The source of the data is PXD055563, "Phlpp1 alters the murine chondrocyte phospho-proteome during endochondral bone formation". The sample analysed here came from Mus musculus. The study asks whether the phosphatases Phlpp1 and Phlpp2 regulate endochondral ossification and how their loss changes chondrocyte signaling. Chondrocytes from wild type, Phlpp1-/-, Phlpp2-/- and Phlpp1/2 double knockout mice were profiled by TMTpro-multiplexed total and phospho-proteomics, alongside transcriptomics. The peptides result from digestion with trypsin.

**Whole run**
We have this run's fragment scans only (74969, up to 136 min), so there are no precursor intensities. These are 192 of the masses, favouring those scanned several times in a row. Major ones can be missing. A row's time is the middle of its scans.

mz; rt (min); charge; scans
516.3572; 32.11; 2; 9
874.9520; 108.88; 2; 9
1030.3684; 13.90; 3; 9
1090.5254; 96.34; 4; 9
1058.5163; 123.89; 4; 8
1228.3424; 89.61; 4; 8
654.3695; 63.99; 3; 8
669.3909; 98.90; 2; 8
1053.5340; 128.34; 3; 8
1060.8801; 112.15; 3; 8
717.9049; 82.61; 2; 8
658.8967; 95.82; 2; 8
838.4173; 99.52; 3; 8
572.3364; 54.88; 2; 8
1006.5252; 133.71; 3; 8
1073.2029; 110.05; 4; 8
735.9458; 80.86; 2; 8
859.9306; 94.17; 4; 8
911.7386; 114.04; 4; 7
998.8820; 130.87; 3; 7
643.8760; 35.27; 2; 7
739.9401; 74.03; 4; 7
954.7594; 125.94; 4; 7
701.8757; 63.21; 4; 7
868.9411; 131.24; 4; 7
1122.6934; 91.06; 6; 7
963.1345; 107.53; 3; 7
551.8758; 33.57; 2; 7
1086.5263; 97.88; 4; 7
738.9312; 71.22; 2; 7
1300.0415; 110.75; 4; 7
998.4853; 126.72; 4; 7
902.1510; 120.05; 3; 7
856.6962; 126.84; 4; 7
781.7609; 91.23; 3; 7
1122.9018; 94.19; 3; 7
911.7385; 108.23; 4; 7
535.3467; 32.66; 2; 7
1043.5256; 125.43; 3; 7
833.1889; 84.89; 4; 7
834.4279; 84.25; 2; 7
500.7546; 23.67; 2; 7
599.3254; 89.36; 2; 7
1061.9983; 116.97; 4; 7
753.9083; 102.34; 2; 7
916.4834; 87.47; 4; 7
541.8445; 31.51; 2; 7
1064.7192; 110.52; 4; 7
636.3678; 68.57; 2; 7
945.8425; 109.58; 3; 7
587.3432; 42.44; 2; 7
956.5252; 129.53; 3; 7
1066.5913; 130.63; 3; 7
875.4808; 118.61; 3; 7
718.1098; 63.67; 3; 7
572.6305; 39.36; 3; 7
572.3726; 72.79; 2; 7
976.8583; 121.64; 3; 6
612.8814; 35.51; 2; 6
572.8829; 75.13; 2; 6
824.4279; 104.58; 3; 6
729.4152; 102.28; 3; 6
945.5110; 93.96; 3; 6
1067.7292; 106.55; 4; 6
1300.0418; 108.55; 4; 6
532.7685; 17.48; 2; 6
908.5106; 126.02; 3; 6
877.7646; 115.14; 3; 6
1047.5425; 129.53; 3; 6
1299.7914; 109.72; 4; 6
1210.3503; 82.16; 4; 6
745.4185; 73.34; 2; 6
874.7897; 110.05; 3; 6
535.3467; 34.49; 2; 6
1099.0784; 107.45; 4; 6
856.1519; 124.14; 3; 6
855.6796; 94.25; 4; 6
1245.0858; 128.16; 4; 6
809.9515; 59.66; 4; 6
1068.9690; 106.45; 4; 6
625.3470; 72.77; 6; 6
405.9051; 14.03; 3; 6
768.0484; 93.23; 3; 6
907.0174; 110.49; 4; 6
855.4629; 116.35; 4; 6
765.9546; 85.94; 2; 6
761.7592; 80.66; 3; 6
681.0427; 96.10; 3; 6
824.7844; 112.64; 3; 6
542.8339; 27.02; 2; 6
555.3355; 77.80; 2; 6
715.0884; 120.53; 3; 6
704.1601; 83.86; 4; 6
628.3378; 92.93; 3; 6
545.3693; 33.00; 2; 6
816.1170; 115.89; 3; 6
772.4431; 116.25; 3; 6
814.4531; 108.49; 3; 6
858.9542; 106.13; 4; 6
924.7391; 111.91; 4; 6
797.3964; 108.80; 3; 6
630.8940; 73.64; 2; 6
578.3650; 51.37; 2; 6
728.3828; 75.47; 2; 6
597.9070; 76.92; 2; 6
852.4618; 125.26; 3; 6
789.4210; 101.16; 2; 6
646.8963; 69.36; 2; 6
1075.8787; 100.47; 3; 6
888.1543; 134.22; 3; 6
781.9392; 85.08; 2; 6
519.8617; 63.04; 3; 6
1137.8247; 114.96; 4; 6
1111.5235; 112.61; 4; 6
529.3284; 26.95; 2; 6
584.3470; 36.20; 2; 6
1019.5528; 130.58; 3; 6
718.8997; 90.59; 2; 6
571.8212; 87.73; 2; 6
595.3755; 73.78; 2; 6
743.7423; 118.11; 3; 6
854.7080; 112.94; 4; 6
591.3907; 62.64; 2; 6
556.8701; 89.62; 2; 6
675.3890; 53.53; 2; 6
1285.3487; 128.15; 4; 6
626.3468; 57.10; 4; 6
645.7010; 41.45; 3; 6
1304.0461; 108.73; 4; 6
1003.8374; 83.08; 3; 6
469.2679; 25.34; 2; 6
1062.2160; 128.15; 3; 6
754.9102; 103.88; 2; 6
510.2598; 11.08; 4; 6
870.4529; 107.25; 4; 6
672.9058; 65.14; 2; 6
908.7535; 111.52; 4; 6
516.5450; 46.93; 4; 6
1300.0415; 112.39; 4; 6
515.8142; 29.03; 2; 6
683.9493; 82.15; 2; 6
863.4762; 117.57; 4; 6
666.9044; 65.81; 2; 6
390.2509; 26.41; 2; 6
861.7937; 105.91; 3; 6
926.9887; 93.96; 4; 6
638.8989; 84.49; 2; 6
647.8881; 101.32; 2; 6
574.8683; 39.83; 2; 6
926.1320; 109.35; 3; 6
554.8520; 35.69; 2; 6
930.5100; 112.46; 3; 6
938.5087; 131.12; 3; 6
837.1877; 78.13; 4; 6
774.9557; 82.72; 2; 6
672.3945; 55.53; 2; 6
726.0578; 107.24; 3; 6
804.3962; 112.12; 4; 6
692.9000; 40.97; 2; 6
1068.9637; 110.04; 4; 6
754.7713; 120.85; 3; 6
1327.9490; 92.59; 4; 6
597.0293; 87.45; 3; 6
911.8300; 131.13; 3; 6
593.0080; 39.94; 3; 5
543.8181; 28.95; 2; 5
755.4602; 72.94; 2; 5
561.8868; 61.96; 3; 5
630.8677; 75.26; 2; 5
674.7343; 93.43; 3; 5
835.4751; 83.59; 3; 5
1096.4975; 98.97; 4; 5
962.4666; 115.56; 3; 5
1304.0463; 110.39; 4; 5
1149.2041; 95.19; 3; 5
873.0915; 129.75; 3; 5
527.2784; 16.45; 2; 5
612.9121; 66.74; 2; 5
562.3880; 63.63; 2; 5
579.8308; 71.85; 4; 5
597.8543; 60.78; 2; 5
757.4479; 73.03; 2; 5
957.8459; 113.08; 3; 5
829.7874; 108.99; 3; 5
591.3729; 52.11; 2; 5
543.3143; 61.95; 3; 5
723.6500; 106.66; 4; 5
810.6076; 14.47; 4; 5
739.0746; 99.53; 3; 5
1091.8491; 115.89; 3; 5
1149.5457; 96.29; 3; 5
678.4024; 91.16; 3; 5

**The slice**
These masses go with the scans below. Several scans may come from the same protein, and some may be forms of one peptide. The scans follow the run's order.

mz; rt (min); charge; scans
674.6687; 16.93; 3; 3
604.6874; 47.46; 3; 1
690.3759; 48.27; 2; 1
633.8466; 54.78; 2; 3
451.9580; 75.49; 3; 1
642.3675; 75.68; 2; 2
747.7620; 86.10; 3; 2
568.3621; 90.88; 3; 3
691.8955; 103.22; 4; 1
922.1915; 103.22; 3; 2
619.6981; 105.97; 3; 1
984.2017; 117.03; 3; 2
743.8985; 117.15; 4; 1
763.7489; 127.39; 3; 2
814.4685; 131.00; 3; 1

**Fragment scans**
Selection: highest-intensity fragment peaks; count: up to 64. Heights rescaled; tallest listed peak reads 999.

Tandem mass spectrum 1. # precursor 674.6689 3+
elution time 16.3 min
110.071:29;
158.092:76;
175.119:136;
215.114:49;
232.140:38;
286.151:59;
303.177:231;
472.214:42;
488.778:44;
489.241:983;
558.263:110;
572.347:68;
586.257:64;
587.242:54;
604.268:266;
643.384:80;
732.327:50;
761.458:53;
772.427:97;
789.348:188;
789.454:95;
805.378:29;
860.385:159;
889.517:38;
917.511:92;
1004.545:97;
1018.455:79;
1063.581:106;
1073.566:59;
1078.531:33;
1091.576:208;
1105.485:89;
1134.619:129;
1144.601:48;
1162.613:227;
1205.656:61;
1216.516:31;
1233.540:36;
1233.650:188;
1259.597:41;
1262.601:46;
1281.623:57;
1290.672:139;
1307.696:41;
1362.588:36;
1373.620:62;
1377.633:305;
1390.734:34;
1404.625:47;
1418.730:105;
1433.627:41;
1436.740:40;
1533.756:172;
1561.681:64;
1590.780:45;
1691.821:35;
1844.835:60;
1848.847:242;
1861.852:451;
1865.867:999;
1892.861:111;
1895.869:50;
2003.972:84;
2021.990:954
Leading candidate: [+304.2071]-RQAEQSSAAGQDGEAGR - firm
Identified fragments:
y1-NH3+ 158.092
y1+ 175.119
y2-NH3+ 215.114
y2+ 232.140
y3-NH3+ 286.151
y3+ 303.177
y5-NH3+ 472.214
y5+ 489.241
b2-NH3+ 572.347
y6-H2O+ 586.257
y6-NH3+ 587.242
y6+ 604.268
b3-NH3+ 643.384
y7+ 732.327
a4+ 761.458
b4-NH3+ 772.427
y8+ 789.348
b4+ 789.454
y9+ 860.385
a5+ 889.517
b5+ 917.511
b6+ 1004.545
y11+ 1018.455
a7+ 1063.581
b7-H2O+ 1073.566
b7+ 1091.576
y12+ 1105.485
a8+ 1134.619
b8-H2O+ 1144.601
b8+ 1162.613
a9+ 1205.656
y13-NH3+ 1216.516
y13+ 1233.540
b9+ 1233.650
b10+ 1290.672
y14+ 1362.588
a11+ 1390.734
b11+ 1418.730
y15+ 1433.627
b12+ 1533.756
y16+ 1561.681
b13+ 1590.780
precursor+ 2021.990

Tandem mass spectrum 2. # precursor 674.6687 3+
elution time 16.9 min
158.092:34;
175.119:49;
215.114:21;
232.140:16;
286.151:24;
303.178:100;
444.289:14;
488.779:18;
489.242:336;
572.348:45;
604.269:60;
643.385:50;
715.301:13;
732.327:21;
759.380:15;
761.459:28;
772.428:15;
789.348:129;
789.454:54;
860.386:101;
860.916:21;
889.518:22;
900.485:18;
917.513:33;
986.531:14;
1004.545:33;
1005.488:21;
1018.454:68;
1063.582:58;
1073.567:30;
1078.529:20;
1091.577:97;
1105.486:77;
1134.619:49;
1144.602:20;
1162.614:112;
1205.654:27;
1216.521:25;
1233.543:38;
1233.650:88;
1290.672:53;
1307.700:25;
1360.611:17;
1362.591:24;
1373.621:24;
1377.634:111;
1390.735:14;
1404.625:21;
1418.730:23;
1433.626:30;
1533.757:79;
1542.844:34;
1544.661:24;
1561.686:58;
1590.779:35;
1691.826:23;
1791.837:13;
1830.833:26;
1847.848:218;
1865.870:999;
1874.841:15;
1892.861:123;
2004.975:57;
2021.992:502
The same precursor as scan 1. The peaks in common include scan 1's y8+, y9+, y11+, y12+, y13+, y14+, y15+ and y16+.
Leading candidate: [+304.2071]-RQAEQSSAAGQDGEAGR - firm
Identified fragments:
y1-NH3+ 158.092
y1+ 175.119
y2-NH3+ 215.114
y2+ 232.140
y3-NH3+ 286.151
y3+ 303.178
y5+ 489.242
b2-NH3+ 572.348
y6+ 604.269
b3-NH3+ 643.385
y7-NH3+ 715.301
y7+ 732.327
a4+ 761.459
b4-NH3+ 772.428
y8+ 789.348
b4+ 789.454
y9+ 860.386
a5+ 889.518
b5-NH3+ 900.485
b5+ 917.513
b6-H2O+ 986.531
b6+ 1004.545
y11+ 1018.454
a7+ 1063.582
b7-H2O+ 1073.567
b7+ 1091.577
y12+ 1105.486
a8+ 1134.619
b8-H2O+ 1144.602
b8+ 1162.614
a9+ 1205.654
y13-NH3+ 1216.521
y13+ 1233.543
b9+ 1233.650
b10+ 1290.672
y14+ 1362.591
a11+ 1390.735
b11+ 1418.730
y15+ 1433.626
b12+ 1533.757
y16-NH3+ 1544.661
y16+ 1561.686
b13+ 1590.779
precursor+ 2021.992

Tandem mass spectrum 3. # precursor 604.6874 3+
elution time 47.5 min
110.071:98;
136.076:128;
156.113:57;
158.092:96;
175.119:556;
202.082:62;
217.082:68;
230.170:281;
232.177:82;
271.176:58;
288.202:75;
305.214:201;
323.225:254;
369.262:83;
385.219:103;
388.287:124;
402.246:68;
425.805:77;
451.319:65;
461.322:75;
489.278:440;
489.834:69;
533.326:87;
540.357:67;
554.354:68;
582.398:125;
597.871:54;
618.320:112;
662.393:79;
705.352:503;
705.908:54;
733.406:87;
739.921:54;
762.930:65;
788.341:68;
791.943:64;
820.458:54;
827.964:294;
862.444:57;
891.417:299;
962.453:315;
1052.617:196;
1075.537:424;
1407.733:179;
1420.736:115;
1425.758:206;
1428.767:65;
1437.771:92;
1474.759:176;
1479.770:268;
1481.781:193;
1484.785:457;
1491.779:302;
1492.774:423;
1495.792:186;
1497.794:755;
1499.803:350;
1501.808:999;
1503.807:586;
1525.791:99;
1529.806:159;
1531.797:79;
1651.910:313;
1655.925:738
Leading candidate: [+304.2071]-K[+304.2071]LAGESESNLR - firm
Identified fragments:
y1-NH3+ 158.092
y1+ 175.119
y2-NH3+ 271.176
y2+ 288.202
cleaved tag 305.214
b1++ 369.262
y3-NH3+ 385.219
y3+ 402.246
b2++ 425.805
b3++ 461.322
y4+ 489.278
b4++ 489.834
b5++ 554.354
b6++ 597.871
y5+ 618.320
b7++ 662.393
y6+ 705.352
b8++ 705.908
b9++ 762.930
y8+ 891.417
y9+ 962.453
y10+ 1075.537

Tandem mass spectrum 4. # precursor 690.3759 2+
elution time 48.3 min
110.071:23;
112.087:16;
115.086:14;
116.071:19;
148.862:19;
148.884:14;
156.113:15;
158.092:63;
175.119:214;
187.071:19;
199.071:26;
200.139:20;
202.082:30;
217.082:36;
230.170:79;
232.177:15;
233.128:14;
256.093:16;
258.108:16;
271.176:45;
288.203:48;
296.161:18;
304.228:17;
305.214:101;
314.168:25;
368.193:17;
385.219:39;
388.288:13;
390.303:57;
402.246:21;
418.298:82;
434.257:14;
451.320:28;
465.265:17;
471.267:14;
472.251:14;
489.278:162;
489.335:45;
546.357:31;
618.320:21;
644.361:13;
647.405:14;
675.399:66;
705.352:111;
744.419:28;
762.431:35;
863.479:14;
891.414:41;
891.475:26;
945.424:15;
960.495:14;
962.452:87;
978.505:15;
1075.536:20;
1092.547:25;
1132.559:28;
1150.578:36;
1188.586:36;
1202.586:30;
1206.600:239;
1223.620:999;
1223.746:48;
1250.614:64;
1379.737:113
Relative to scan 3, this peptide measures about 432.30 Da lighter. Recurring here: scan 3's y1+, y2+, y3+, y4+, y5+, y6+, y8+ and y9+.
Leading candidate: [+304.2071]-LAGESESNLR - firm
Identified fragments:
R-NH3 immonium 112.087
y1-NH3+ 158.092
y1+ 175.119
internal AGE 258.108
y2-NH3+ 271.176
y2+ 288.203
cleaved tag 305.214
y3-NH3+ 385.219
a1+ 390.303
y3+ 402.246
b1+ 418.298
y4-H2O+ 471.267
y4-NH3+ 472.251
y4+ 489.278
b2+ 489.335
b3+ 546.357
y5+ 618.320
a4+ 647.405
b4+ 675.399
y6+ 705.352
b5-H2O+ 744.419
b5+ 762.431
a6+ 863.479
y8+ 891.414
b6+ 891.475
y9-NH3+ 945.424
b7-H2O+ 960.495
y9+ 962.452
b7+ 978.505
b8+ 1092.547
precursor+ 1379.737

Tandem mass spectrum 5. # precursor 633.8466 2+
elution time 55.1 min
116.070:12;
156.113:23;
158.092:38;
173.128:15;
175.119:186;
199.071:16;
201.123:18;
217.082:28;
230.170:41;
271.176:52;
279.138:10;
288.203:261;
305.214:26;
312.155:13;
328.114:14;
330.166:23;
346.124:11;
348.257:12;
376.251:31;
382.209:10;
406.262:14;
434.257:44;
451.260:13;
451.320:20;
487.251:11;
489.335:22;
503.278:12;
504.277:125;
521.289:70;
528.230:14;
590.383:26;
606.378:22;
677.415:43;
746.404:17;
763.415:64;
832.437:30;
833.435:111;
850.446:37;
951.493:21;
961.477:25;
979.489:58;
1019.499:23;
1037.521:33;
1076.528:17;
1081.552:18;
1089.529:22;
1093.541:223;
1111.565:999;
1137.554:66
Leading candidate: [+304.2071]-ESIESEIR - firm
Identified fragments:
y1-NH3+ 158.092
y1+ 175.119
y2-NH3+ 271.176
y2+ 288.203
cleaved tag 305.214
internal SIE-H2O 312.155
internal ESE-H2O 328.114
internal SIE 330.166
internal ESE 346.124
a1+ 406.262
b1+ 434.257
y4-NH3+ 487.251
b2-H2O+ 503.278
y4+ 504.277
b2+ 521.289
a3+ 606.378
y6+ 746.404
b4+ 763.415
b5-H2O+ 832.437
y7+ 833.435
b5+ 850.446
a6+ 951.493
b6-H2O+ 961.477
b6+ 979.489

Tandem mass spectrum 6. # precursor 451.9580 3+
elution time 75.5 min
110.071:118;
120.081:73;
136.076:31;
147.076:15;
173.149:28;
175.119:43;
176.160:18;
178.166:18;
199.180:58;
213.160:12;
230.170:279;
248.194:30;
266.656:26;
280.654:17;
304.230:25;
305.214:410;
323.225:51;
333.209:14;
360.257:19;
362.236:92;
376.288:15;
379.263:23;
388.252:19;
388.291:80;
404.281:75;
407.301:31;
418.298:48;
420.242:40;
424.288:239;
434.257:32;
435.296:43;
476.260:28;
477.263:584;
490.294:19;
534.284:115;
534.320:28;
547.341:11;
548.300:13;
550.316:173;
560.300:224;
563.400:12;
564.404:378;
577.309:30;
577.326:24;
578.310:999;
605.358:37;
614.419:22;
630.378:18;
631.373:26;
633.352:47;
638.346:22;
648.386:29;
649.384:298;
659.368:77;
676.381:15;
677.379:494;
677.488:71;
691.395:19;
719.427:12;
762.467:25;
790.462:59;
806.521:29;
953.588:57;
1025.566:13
Leading candidate: [+304.2071]-GDTVLLK[+304.2071] - good
Identified fragments:
internal VL 213.160
cleaved tag 305.214
b1+ 362.236
b2+ 477.263
a3+ 550.316
b3-H2O+ 560.300
y2+ 564.404
b3+ 578.310
a4+ 649.384
b4-H2O+ 659.368
b4+ 677.379
y3+ 677.488
a5+ 762.467
b5+ 790.462

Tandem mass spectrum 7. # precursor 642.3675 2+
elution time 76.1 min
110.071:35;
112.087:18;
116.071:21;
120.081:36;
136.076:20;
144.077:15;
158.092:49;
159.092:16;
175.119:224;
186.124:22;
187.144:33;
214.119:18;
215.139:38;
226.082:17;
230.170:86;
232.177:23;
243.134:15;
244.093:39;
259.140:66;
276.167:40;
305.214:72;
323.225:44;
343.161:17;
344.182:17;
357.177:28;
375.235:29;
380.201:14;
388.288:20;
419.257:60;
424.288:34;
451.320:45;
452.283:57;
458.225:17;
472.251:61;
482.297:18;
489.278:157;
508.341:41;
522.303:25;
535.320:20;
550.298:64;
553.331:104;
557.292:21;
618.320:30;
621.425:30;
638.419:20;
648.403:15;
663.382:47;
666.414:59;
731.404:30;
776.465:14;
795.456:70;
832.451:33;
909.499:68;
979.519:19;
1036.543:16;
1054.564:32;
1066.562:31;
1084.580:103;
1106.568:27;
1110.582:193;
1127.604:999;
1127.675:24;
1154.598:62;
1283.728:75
Leading candidate: [+304.2071]-FTIENVTR - firm
Identified fragments:
R-NH3 immonium 112.087
F immonium 120.081
y1-NH3+ 158.092
y1+ 175.119
y2-NH3+ 259.140
y2+ 276.167
cleaved tag 305.214
internal ENV 343.161
internal TIE 344.182
internal IEN 357.177
y3+ 375.235
a1+ 424.288
b1+ 452.283
internal TIEN 458.225
y4-NH3+ 472.251
y4+ 489.278
b2-H2O+ 535.320
b2+ 553.331
y5+ 618.320
a3+ 638.419
b3-H2O+ 648.403
b3+ 666.414
y6+ 731.404
b4+ 795.456
y7+ 832.451
b5+ 909.499
precursor+ 1283.728

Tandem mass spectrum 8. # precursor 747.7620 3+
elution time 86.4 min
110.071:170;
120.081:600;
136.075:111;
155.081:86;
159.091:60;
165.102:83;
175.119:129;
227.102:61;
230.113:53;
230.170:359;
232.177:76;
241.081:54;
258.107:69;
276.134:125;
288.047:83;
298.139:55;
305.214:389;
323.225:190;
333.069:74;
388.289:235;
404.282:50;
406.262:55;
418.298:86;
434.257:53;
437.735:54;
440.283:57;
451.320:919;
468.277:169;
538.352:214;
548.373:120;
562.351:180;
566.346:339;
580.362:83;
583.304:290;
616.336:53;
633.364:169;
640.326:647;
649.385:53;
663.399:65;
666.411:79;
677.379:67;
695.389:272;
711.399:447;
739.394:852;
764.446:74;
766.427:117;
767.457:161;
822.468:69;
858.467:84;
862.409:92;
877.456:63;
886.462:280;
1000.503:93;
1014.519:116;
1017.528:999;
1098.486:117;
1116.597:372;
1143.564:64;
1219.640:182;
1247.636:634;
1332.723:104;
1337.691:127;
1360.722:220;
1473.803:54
Leading candidate: [+304.2071]-GRDPTADVMLLTQSK[+304.2071] via the M+1 peak - good
Identified fragments:
cleaved tag 305.214
y1+ 451.320
y2+ 538.352
b3-NH3+ 616.336
b3+ 633.364
y3-NH3+ 649.385
y3+ 666.411
y4+ 767.457
b14-H2O++ 886.462
b7-NH3+ 1000.503
b7+ 1017.528
b8+ 1116.597
a9+ 1219.640
b9+ 1247.636
a10+ 1332.723
b10+ 1360.722
b11+ 1473.803

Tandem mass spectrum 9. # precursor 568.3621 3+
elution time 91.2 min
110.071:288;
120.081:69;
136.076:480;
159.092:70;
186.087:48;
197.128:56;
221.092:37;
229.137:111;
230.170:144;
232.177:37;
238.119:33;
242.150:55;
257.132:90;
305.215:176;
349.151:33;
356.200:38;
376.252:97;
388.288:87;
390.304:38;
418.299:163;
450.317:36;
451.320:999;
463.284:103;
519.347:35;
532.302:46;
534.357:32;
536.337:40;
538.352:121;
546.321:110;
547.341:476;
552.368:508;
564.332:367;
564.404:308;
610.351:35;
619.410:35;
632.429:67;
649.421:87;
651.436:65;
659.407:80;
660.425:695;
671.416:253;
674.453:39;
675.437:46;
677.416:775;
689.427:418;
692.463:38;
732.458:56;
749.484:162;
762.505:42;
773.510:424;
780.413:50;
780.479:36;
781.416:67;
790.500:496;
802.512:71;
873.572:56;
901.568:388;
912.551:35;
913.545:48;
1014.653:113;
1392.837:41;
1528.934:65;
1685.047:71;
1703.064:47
Leading candidate: [+304.2071]-LEILQIHTK[+304.2071] - firm
Identified fragments:
H immonium 110.071
internal LQ 242.150
cleaved tag 305.215
a1+ 390.304
b1+ 418.299
y1+ 451.320
a2+ 519.347
y2-H2O+ 534.357
b2+ 547.341
y2+ 552.368
a3+ 632.429
b3+ 660.425
y3-H2O+ 671.416
y3+ 689.427
b4+ 773.510
y4+ 802.512
a5+ 873.572
b5+ 901.568
y5-H2O+ 912.551
y5-NH3+ 913.545
b6+ 1014.653
precursor+ 1703.064
Apparently also in the isolation window: [+304.2071]-ASTLLYGQLK[+304.2071], charge 3, m/z 568.02; its peaks: b2+ 463.284, b3+ 564.332, y2+ 564.404, b4+ 677.416, y3+ 692.463, y4+ 749.484, b5+ 790.500

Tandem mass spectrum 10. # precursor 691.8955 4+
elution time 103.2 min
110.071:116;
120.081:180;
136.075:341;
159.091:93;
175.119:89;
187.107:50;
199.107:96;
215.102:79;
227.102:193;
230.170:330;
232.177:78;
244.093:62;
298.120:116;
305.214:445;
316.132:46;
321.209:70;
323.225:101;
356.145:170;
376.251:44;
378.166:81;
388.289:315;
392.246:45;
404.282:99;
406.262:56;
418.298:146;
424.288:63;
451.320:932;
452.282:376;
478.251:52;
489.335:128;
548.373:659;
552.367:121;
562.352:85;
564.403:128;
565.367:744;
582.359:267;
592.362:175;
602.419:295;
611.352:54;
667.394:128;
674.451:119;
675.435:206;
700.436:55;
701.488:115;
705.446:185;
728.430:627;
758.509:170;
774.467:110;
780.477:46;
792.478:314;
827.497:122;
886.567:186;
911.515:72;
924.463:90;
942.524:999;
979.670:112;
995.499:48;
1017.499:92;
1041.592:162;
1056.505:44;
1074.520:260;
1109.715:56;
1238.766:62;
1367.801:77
Leading candidate: [+304.2071]-FIYVDVLNEEEEK[+304.2071]PK[+304.2071] - firm
Identified fragments:
F immonium 120.081
Y immonium 136.075
internal VD-CO 187.107
internal VD 215.102
internal NE 244.093
cleaved tag 305.214
internal YVD 378.166
a1+ 424.288
y1+ 451.320
b1+ 452.282
y2+ 548.373
internal EK[+304.2071] 562.352
b2+ 565.367
a3+ 700.436
b3+ 728.430
b4+ 827.497
b5+ 942.524
b6+ 1041.592
y4+ 1109.715
y5+ 1238.766
y6+ 1367.801

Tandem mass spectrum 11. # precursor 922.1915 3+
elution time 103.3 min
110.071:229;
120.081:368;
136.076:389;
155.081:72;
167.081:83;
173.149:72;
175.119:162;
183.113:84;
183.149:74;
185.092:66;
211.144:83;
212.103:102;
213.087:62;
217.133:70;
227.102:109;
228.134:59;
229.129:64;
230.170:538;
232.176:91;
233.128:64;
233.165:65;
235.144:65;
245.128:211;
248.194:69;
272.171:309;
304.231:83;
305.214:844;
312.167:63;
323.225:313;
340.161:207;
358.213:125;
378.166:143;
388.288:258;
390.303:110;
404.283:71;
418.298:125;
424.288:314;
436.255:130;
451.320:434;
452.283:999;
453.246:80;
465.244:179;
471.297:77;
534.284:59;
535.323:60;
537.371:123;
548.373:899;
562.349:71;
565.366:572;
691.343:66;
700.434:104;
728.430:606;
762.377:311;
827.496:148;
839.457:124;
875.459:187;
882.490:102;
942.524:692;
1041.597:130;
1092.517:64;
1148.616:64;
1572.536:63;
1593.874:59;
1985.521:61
Same neutral mass as scan 10, in a different charge state and at about the same time. Recurring here: scan 10's b1+, b2+, b3+, b4+, b5+, b6+, y1+ and y2+.
Leading candidate: [+304.2071]-FIYVDVLNEEEEK[+304.2071]PK[+304.2071] - firm
Identified fragments:
F immonium 120.081
Y immonium 136.076
internal LN 228.134
cleaved tag 305.214
internal YVD 378.166
a1+ 424.288
y1+ 451.320
b1+ 452.283
a2+ 537.371
y2+ 548.373
internal EK[+304.2071] 562.349
b2+ 565.366
a3+ 700.434
b3+ 728.430
b4+ 827.496
b5+ 942.524
b6+ 1041.597
b14-H2O++ 1148.616
y8-NH3+ 1593.874

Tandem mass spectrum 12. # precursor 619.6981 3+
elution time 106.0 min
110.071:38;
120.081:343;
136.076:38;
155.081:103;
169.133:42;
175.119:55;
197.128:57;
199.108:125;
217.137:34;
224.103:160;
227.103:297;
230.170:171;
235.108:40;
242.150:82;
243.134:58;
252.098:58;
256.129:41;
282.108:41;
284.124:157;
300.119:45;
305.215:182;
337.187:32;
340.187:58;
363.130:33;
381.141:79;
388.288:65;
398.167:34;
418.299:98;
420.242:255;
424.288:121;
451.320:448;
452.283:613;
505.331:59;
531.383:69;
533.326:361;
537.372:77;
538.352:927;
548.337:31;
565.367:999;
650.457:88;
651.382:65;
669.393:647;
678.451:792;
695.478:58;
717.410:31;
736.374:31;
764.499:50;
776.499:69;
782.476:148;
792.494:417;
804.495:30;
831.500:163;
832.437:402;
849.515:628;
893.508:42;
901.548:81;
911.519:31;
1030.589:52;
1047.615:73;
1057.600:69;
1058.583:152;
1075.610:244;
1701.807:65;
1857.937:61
Leading candidate: [+304.2071]-FLINGPEIMSK[+304.2071] - firm
Identified fragments:
F immonium 120.081
internal GP 155.081
internal PE-CO 199.108
internal PE 227.103
internal EI 243.134
internal GPE 284.124
cleaved tag 305.215
internal PEI 340.187
internal NGPE 398.167
a1+ 424.288
y1+ 451.320
b1+ 452.283
a2+ 537.372
y2+ 538.352
b2+ 565.367
a3+ 650.457
y3-H2O+ 651.382
y3+ 669.393
b3+ 678.451
a4+ 764.499
y4+ 782.476
b4+ 792.494
b5-H2O+ 831.500
b5+ 849.515
y5-H2O+ 893.508
y5+ 911.519
a7+ 1047.615
b7-H2O+ 1057.600
b7-NH3+ 1058.583
b7+ 1075.610

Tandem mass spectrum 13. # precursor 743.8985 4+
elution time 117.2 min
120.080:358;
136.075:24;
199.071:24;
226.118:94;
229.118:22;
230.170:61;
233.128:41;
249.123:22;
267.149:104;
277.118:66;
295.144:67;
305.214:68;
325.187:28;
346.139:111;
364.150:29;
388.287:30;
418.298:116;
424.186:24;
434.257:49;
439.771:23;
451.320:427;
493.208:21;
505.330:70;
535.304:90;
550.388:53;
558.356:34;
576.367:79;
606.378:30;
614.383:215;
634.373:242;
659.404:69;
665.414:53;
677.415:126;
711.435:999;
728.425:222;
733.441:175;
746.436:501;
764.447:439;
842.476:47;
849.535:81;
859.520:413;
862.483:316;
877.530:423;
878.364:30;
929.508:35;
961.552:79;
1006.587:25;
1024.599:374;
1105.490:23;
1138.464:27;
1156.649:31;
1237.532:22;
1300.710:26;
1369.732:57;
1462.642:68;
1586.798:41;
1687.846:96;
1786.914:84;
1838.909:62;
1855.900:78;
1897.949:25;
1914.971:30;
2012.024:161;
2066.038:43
Leading candidate: [+304.2071]-ETVVEVPQVTWEDIGGLEDVK[+304.2071] and a sodium ion in place of a proton (+21.982 Da), position not fixed by the fragments - good
Identified fragments:
cleaved tag 305.214
internal VPQ 325.187
b1+ 434.257
y1+ 451.320
b2+ 535.304
y2+ 550.388
a3+ 606.378
b3+ 634.373
y3+ 665.414
b4+ 733.441
b5+ 862.483
b6+ 961.552
y11+ 1586.798
y12+ 1687.846
y13+ 1786.914
b13+ 1838.909
y14-NH3+ 1897.949
y14+ 1914.971
y15+ 2012.024
b16+ 2066.038

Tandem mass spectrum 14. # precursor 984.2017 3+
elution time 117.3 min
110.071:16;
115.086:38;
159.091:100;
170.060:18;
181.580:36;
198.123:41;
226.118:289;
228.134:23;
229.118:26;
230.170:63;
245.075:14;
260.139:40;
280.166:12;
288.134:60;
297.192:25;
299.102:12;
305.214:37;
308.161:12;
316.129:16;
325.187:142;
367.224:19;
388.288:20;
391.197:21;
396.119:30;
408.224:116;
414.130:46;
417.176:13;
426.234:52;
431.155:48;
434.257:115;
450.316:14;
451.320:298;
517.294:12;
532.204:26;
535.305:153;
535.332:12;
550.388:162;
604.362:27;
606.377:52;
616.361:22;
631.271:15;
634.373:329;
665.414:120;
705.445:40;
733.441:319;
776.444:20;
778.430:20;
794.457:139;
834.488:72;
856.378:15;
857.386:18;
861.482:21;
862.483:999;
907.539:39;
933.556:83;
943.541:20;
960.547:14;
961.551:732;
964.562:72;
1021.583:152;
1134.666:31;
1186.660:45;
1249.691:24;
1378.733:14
Relative to scan 13, this peptide measures about 21.98 Da lighter. Recurring here: scan 13's b2+, b3+, b4+, b5+, b6+, y1+, y2+ and y3+.
Leading candidate: [+304.2071]-ETVVEVPQVTWEDIGGLEDVK[+304.2071] - firm
Identified fragments:
W immonium 159.091
internal PQ-CO 198.123
internal PQ 226.118
internal QV 228.134
internal VE 229.118
internal ED 245.075
internal TW-CO 260.139
internal TW 288.134
cleaved tag 305.214
internal WE 316.129
internal VPQ 325.187
internal TWE 417.176
internal PQVT 426.234
internal WED 431.155
b1+ 434.257
y1+ 451.320
b2-H2O+ 517.294
internal TWED 532.204
b2+ 535.305
y2+ 550.388
a3+ 606.377
b3-H2O+ 616.361
b3+ 634.373
y3+ 665.414
a4+ 705.445
b4+ 733.441
y4-H2O+ 776.444
y4+ 794.457
a5+ 834.488
b5+ 862.483
y5+ 907.539
a6+ 933.556
b6-H2O+ 943.541
b6+ 961.551
y6+ 964.562
y7+ 1021.583
y8+ 1134.666
b8+ 1186.660
y9+ 1249.691
y10+ 1378.733

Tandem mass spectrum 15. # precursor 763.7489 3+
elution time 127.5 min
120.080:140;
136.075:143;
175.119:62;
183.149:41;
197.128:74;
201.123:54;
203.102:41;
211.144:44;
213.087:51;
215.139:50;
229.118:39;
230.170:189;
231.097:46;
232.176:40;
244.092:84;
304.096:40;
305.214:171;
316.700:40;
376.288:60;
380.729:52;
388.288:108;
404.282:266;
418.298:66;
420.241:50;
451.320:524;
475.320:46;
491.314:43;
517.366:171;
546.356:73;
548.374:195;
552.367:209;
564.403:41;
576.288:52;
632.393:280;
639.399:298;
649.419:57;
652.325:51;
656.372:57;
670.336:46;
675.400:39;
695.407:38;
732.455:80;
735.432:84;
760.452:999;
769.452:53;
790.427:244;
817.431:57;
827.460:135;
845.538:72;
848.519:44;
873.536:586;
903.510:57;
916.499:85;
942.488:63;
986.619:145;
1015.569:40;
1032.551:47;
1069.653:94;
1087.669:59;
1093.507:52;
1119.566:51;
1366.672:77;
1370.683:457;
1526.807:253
Leading candidate: [+304.2071]-VIN[+0.9840]QILTEMDGMSTK[+304.2071] - firm
Identified fragments:
internal LT-H2O 197.128
internal IN[+0.9840]-CO 201.123
internal TE-CO 203.102
internal TE-H2O 213.087
internal LT 215.139
internal IN[+0.9840] 229.118
internal TE 231.097
internal N[+0.9840]Q 244.092
internal MDG 304.096
cleaved tag 305.214
a1+ 376.288
b1+ 404.282
y1+ 451.320
b2+ 517.366
y2+ 552.367
b3+ 632.393
y3+ 639.399
a4+ 732.455
b4+ 760.452
y5+ 827.460
a5+ 845.538
b5+ 873.536
y6+ 942.488
b6+ 986.619
b7-H2O+ 1069.653
b7+ 1087.669

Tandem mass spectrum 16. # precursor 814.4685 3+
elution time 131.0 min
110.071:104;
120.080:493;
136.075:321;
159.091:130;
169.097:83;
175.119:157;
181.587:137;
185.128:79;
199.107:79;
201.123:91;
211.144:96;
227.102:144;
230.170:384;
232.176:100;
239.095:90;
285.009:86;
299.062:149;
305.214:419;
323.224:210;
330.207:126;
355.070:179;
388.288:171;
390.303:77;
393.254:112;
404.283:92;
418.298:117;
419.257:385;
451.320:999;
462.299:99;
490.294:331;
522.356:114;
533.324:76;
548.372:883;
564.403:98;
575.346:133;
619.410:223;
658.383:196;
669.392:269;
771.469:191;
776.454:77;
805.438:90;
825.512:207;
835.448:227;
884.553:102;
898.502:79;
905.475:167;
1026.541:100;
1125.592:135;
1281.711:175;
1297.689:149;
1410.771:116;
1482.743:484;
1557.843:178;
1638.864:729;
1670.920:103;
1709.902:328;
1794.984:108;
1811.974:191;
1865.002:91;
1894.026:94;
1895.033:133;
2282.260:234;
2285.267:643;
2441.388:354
Leading candidate: [+304.2071]-NAPAIIFIDELDAIAPK[+304.2071] + a sodium ion in place of a proton (+21.982 Da) (site open) - good
Identified fragments:
F immonium 120.080
internal AP 169.097
internal AI 185.128
cleaved tag 305.214
b1+ 419.257
y1+ 451.320
a2+ 462.299
b2+ 490.294
y2+ 548.372
y3+ 619.410
b4+ 658.383
b5+ 771.469
b6+ 884.553
y9+ 1297.689
y11+ 1557.843
b12+ 1638.864
y12+ 1670.920
b13+ 1709.902
b15+ 1894.026
b15+ 13C 1895.033
precursor+ 2441.388

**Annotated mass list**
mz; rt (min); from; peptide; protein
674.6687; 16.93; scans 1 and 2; [+304.2071]-RQAEQSSAAGQDGEAGR; Pno1
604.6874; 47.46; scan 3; [+304.2071]-K[+304.2071]LAGESESNLR; Vcp
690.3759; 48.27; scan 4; [+304.2071]-LAGESESNLR; Vcp
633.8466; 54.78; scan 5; [+304.2071]-ESIESEIR; Vcp
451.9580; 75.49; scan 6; [+304.2071]-GDTVLLK[+304.2071]; Vcp (or a close relative)
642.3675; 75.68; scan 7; [+304.2071]-FTIENVTR; Pno1
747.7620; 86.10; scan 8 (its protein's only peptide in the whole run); [+304.2071]-GRDPTADVMLLTQSK[+304.2071] via the M+1 peak; Sash1 (rests on one peptide)
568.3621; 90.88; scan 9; [+304.2071]-LEILQIHTK[+304.2071]; Vcp
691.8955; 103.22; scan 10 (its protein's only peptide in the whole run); [+304.2071]-FIYVDVLNEEEEK[+304.2071]PK[+304.2071]; Sash1 (rests on one peptide)
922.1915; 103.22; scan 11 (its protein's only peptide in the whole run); [+304.2071]-FIYVDVLNEEEEK[+304.2071]PK[+304.2071]; Sash1 (rests on one peptide)
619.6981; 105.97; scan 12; [+304.2071]-FLINGPEIMSK[+304.2071]; Vcp
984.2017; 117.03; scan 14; [+304.2071]-ETVVEVPQVTWEDIGGLEDVK[+304.2071]; Vcp
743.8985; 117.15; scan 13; [+304.2071]-ETVVEVPQVTWEDIGGLEDVK[+304.2071] with a sodium ion in place of a proton (+21.982 Da) (unlocalised); Vcp
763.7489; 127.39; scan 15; [+304.2071]-VIN[+0.9840]QILTEMDGMSTK[+304.2071]; Vcp
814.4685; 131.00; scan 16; [+304.2071]-NAPAIIFIDELDAIAPK[+304.2071] plus a sodium ion in place of a proton (+21.982 Da), site not determined; Vcp

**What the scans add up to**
- Scans 1, 2 and 7: 2 peptides of RNA-binding protein PNO1 (Pno1, Q9CPS7). These scans cover residues 26-42 and 188-195 of its 248 residues.
- Scans 3, 4, 5, 6, 9, 12, 13, 14, 15 and 16: 9 peptides of Transitional endoplasmic reticulum ATPase (Vcp, Q01853). These scans cover residues 54-60, 267-287, 296-312, 378-386, 466-486, 600-614 and 701-708 of its 806 residues. 1 of the peptides could also come from a close relative.
- Scans 8, 10 and 11: 2 peptides of SAM and SH3 domain-containing protein 1 (Sash1, P59808). These scans cover residues 600-614 and 875-889 of its 1230 residues.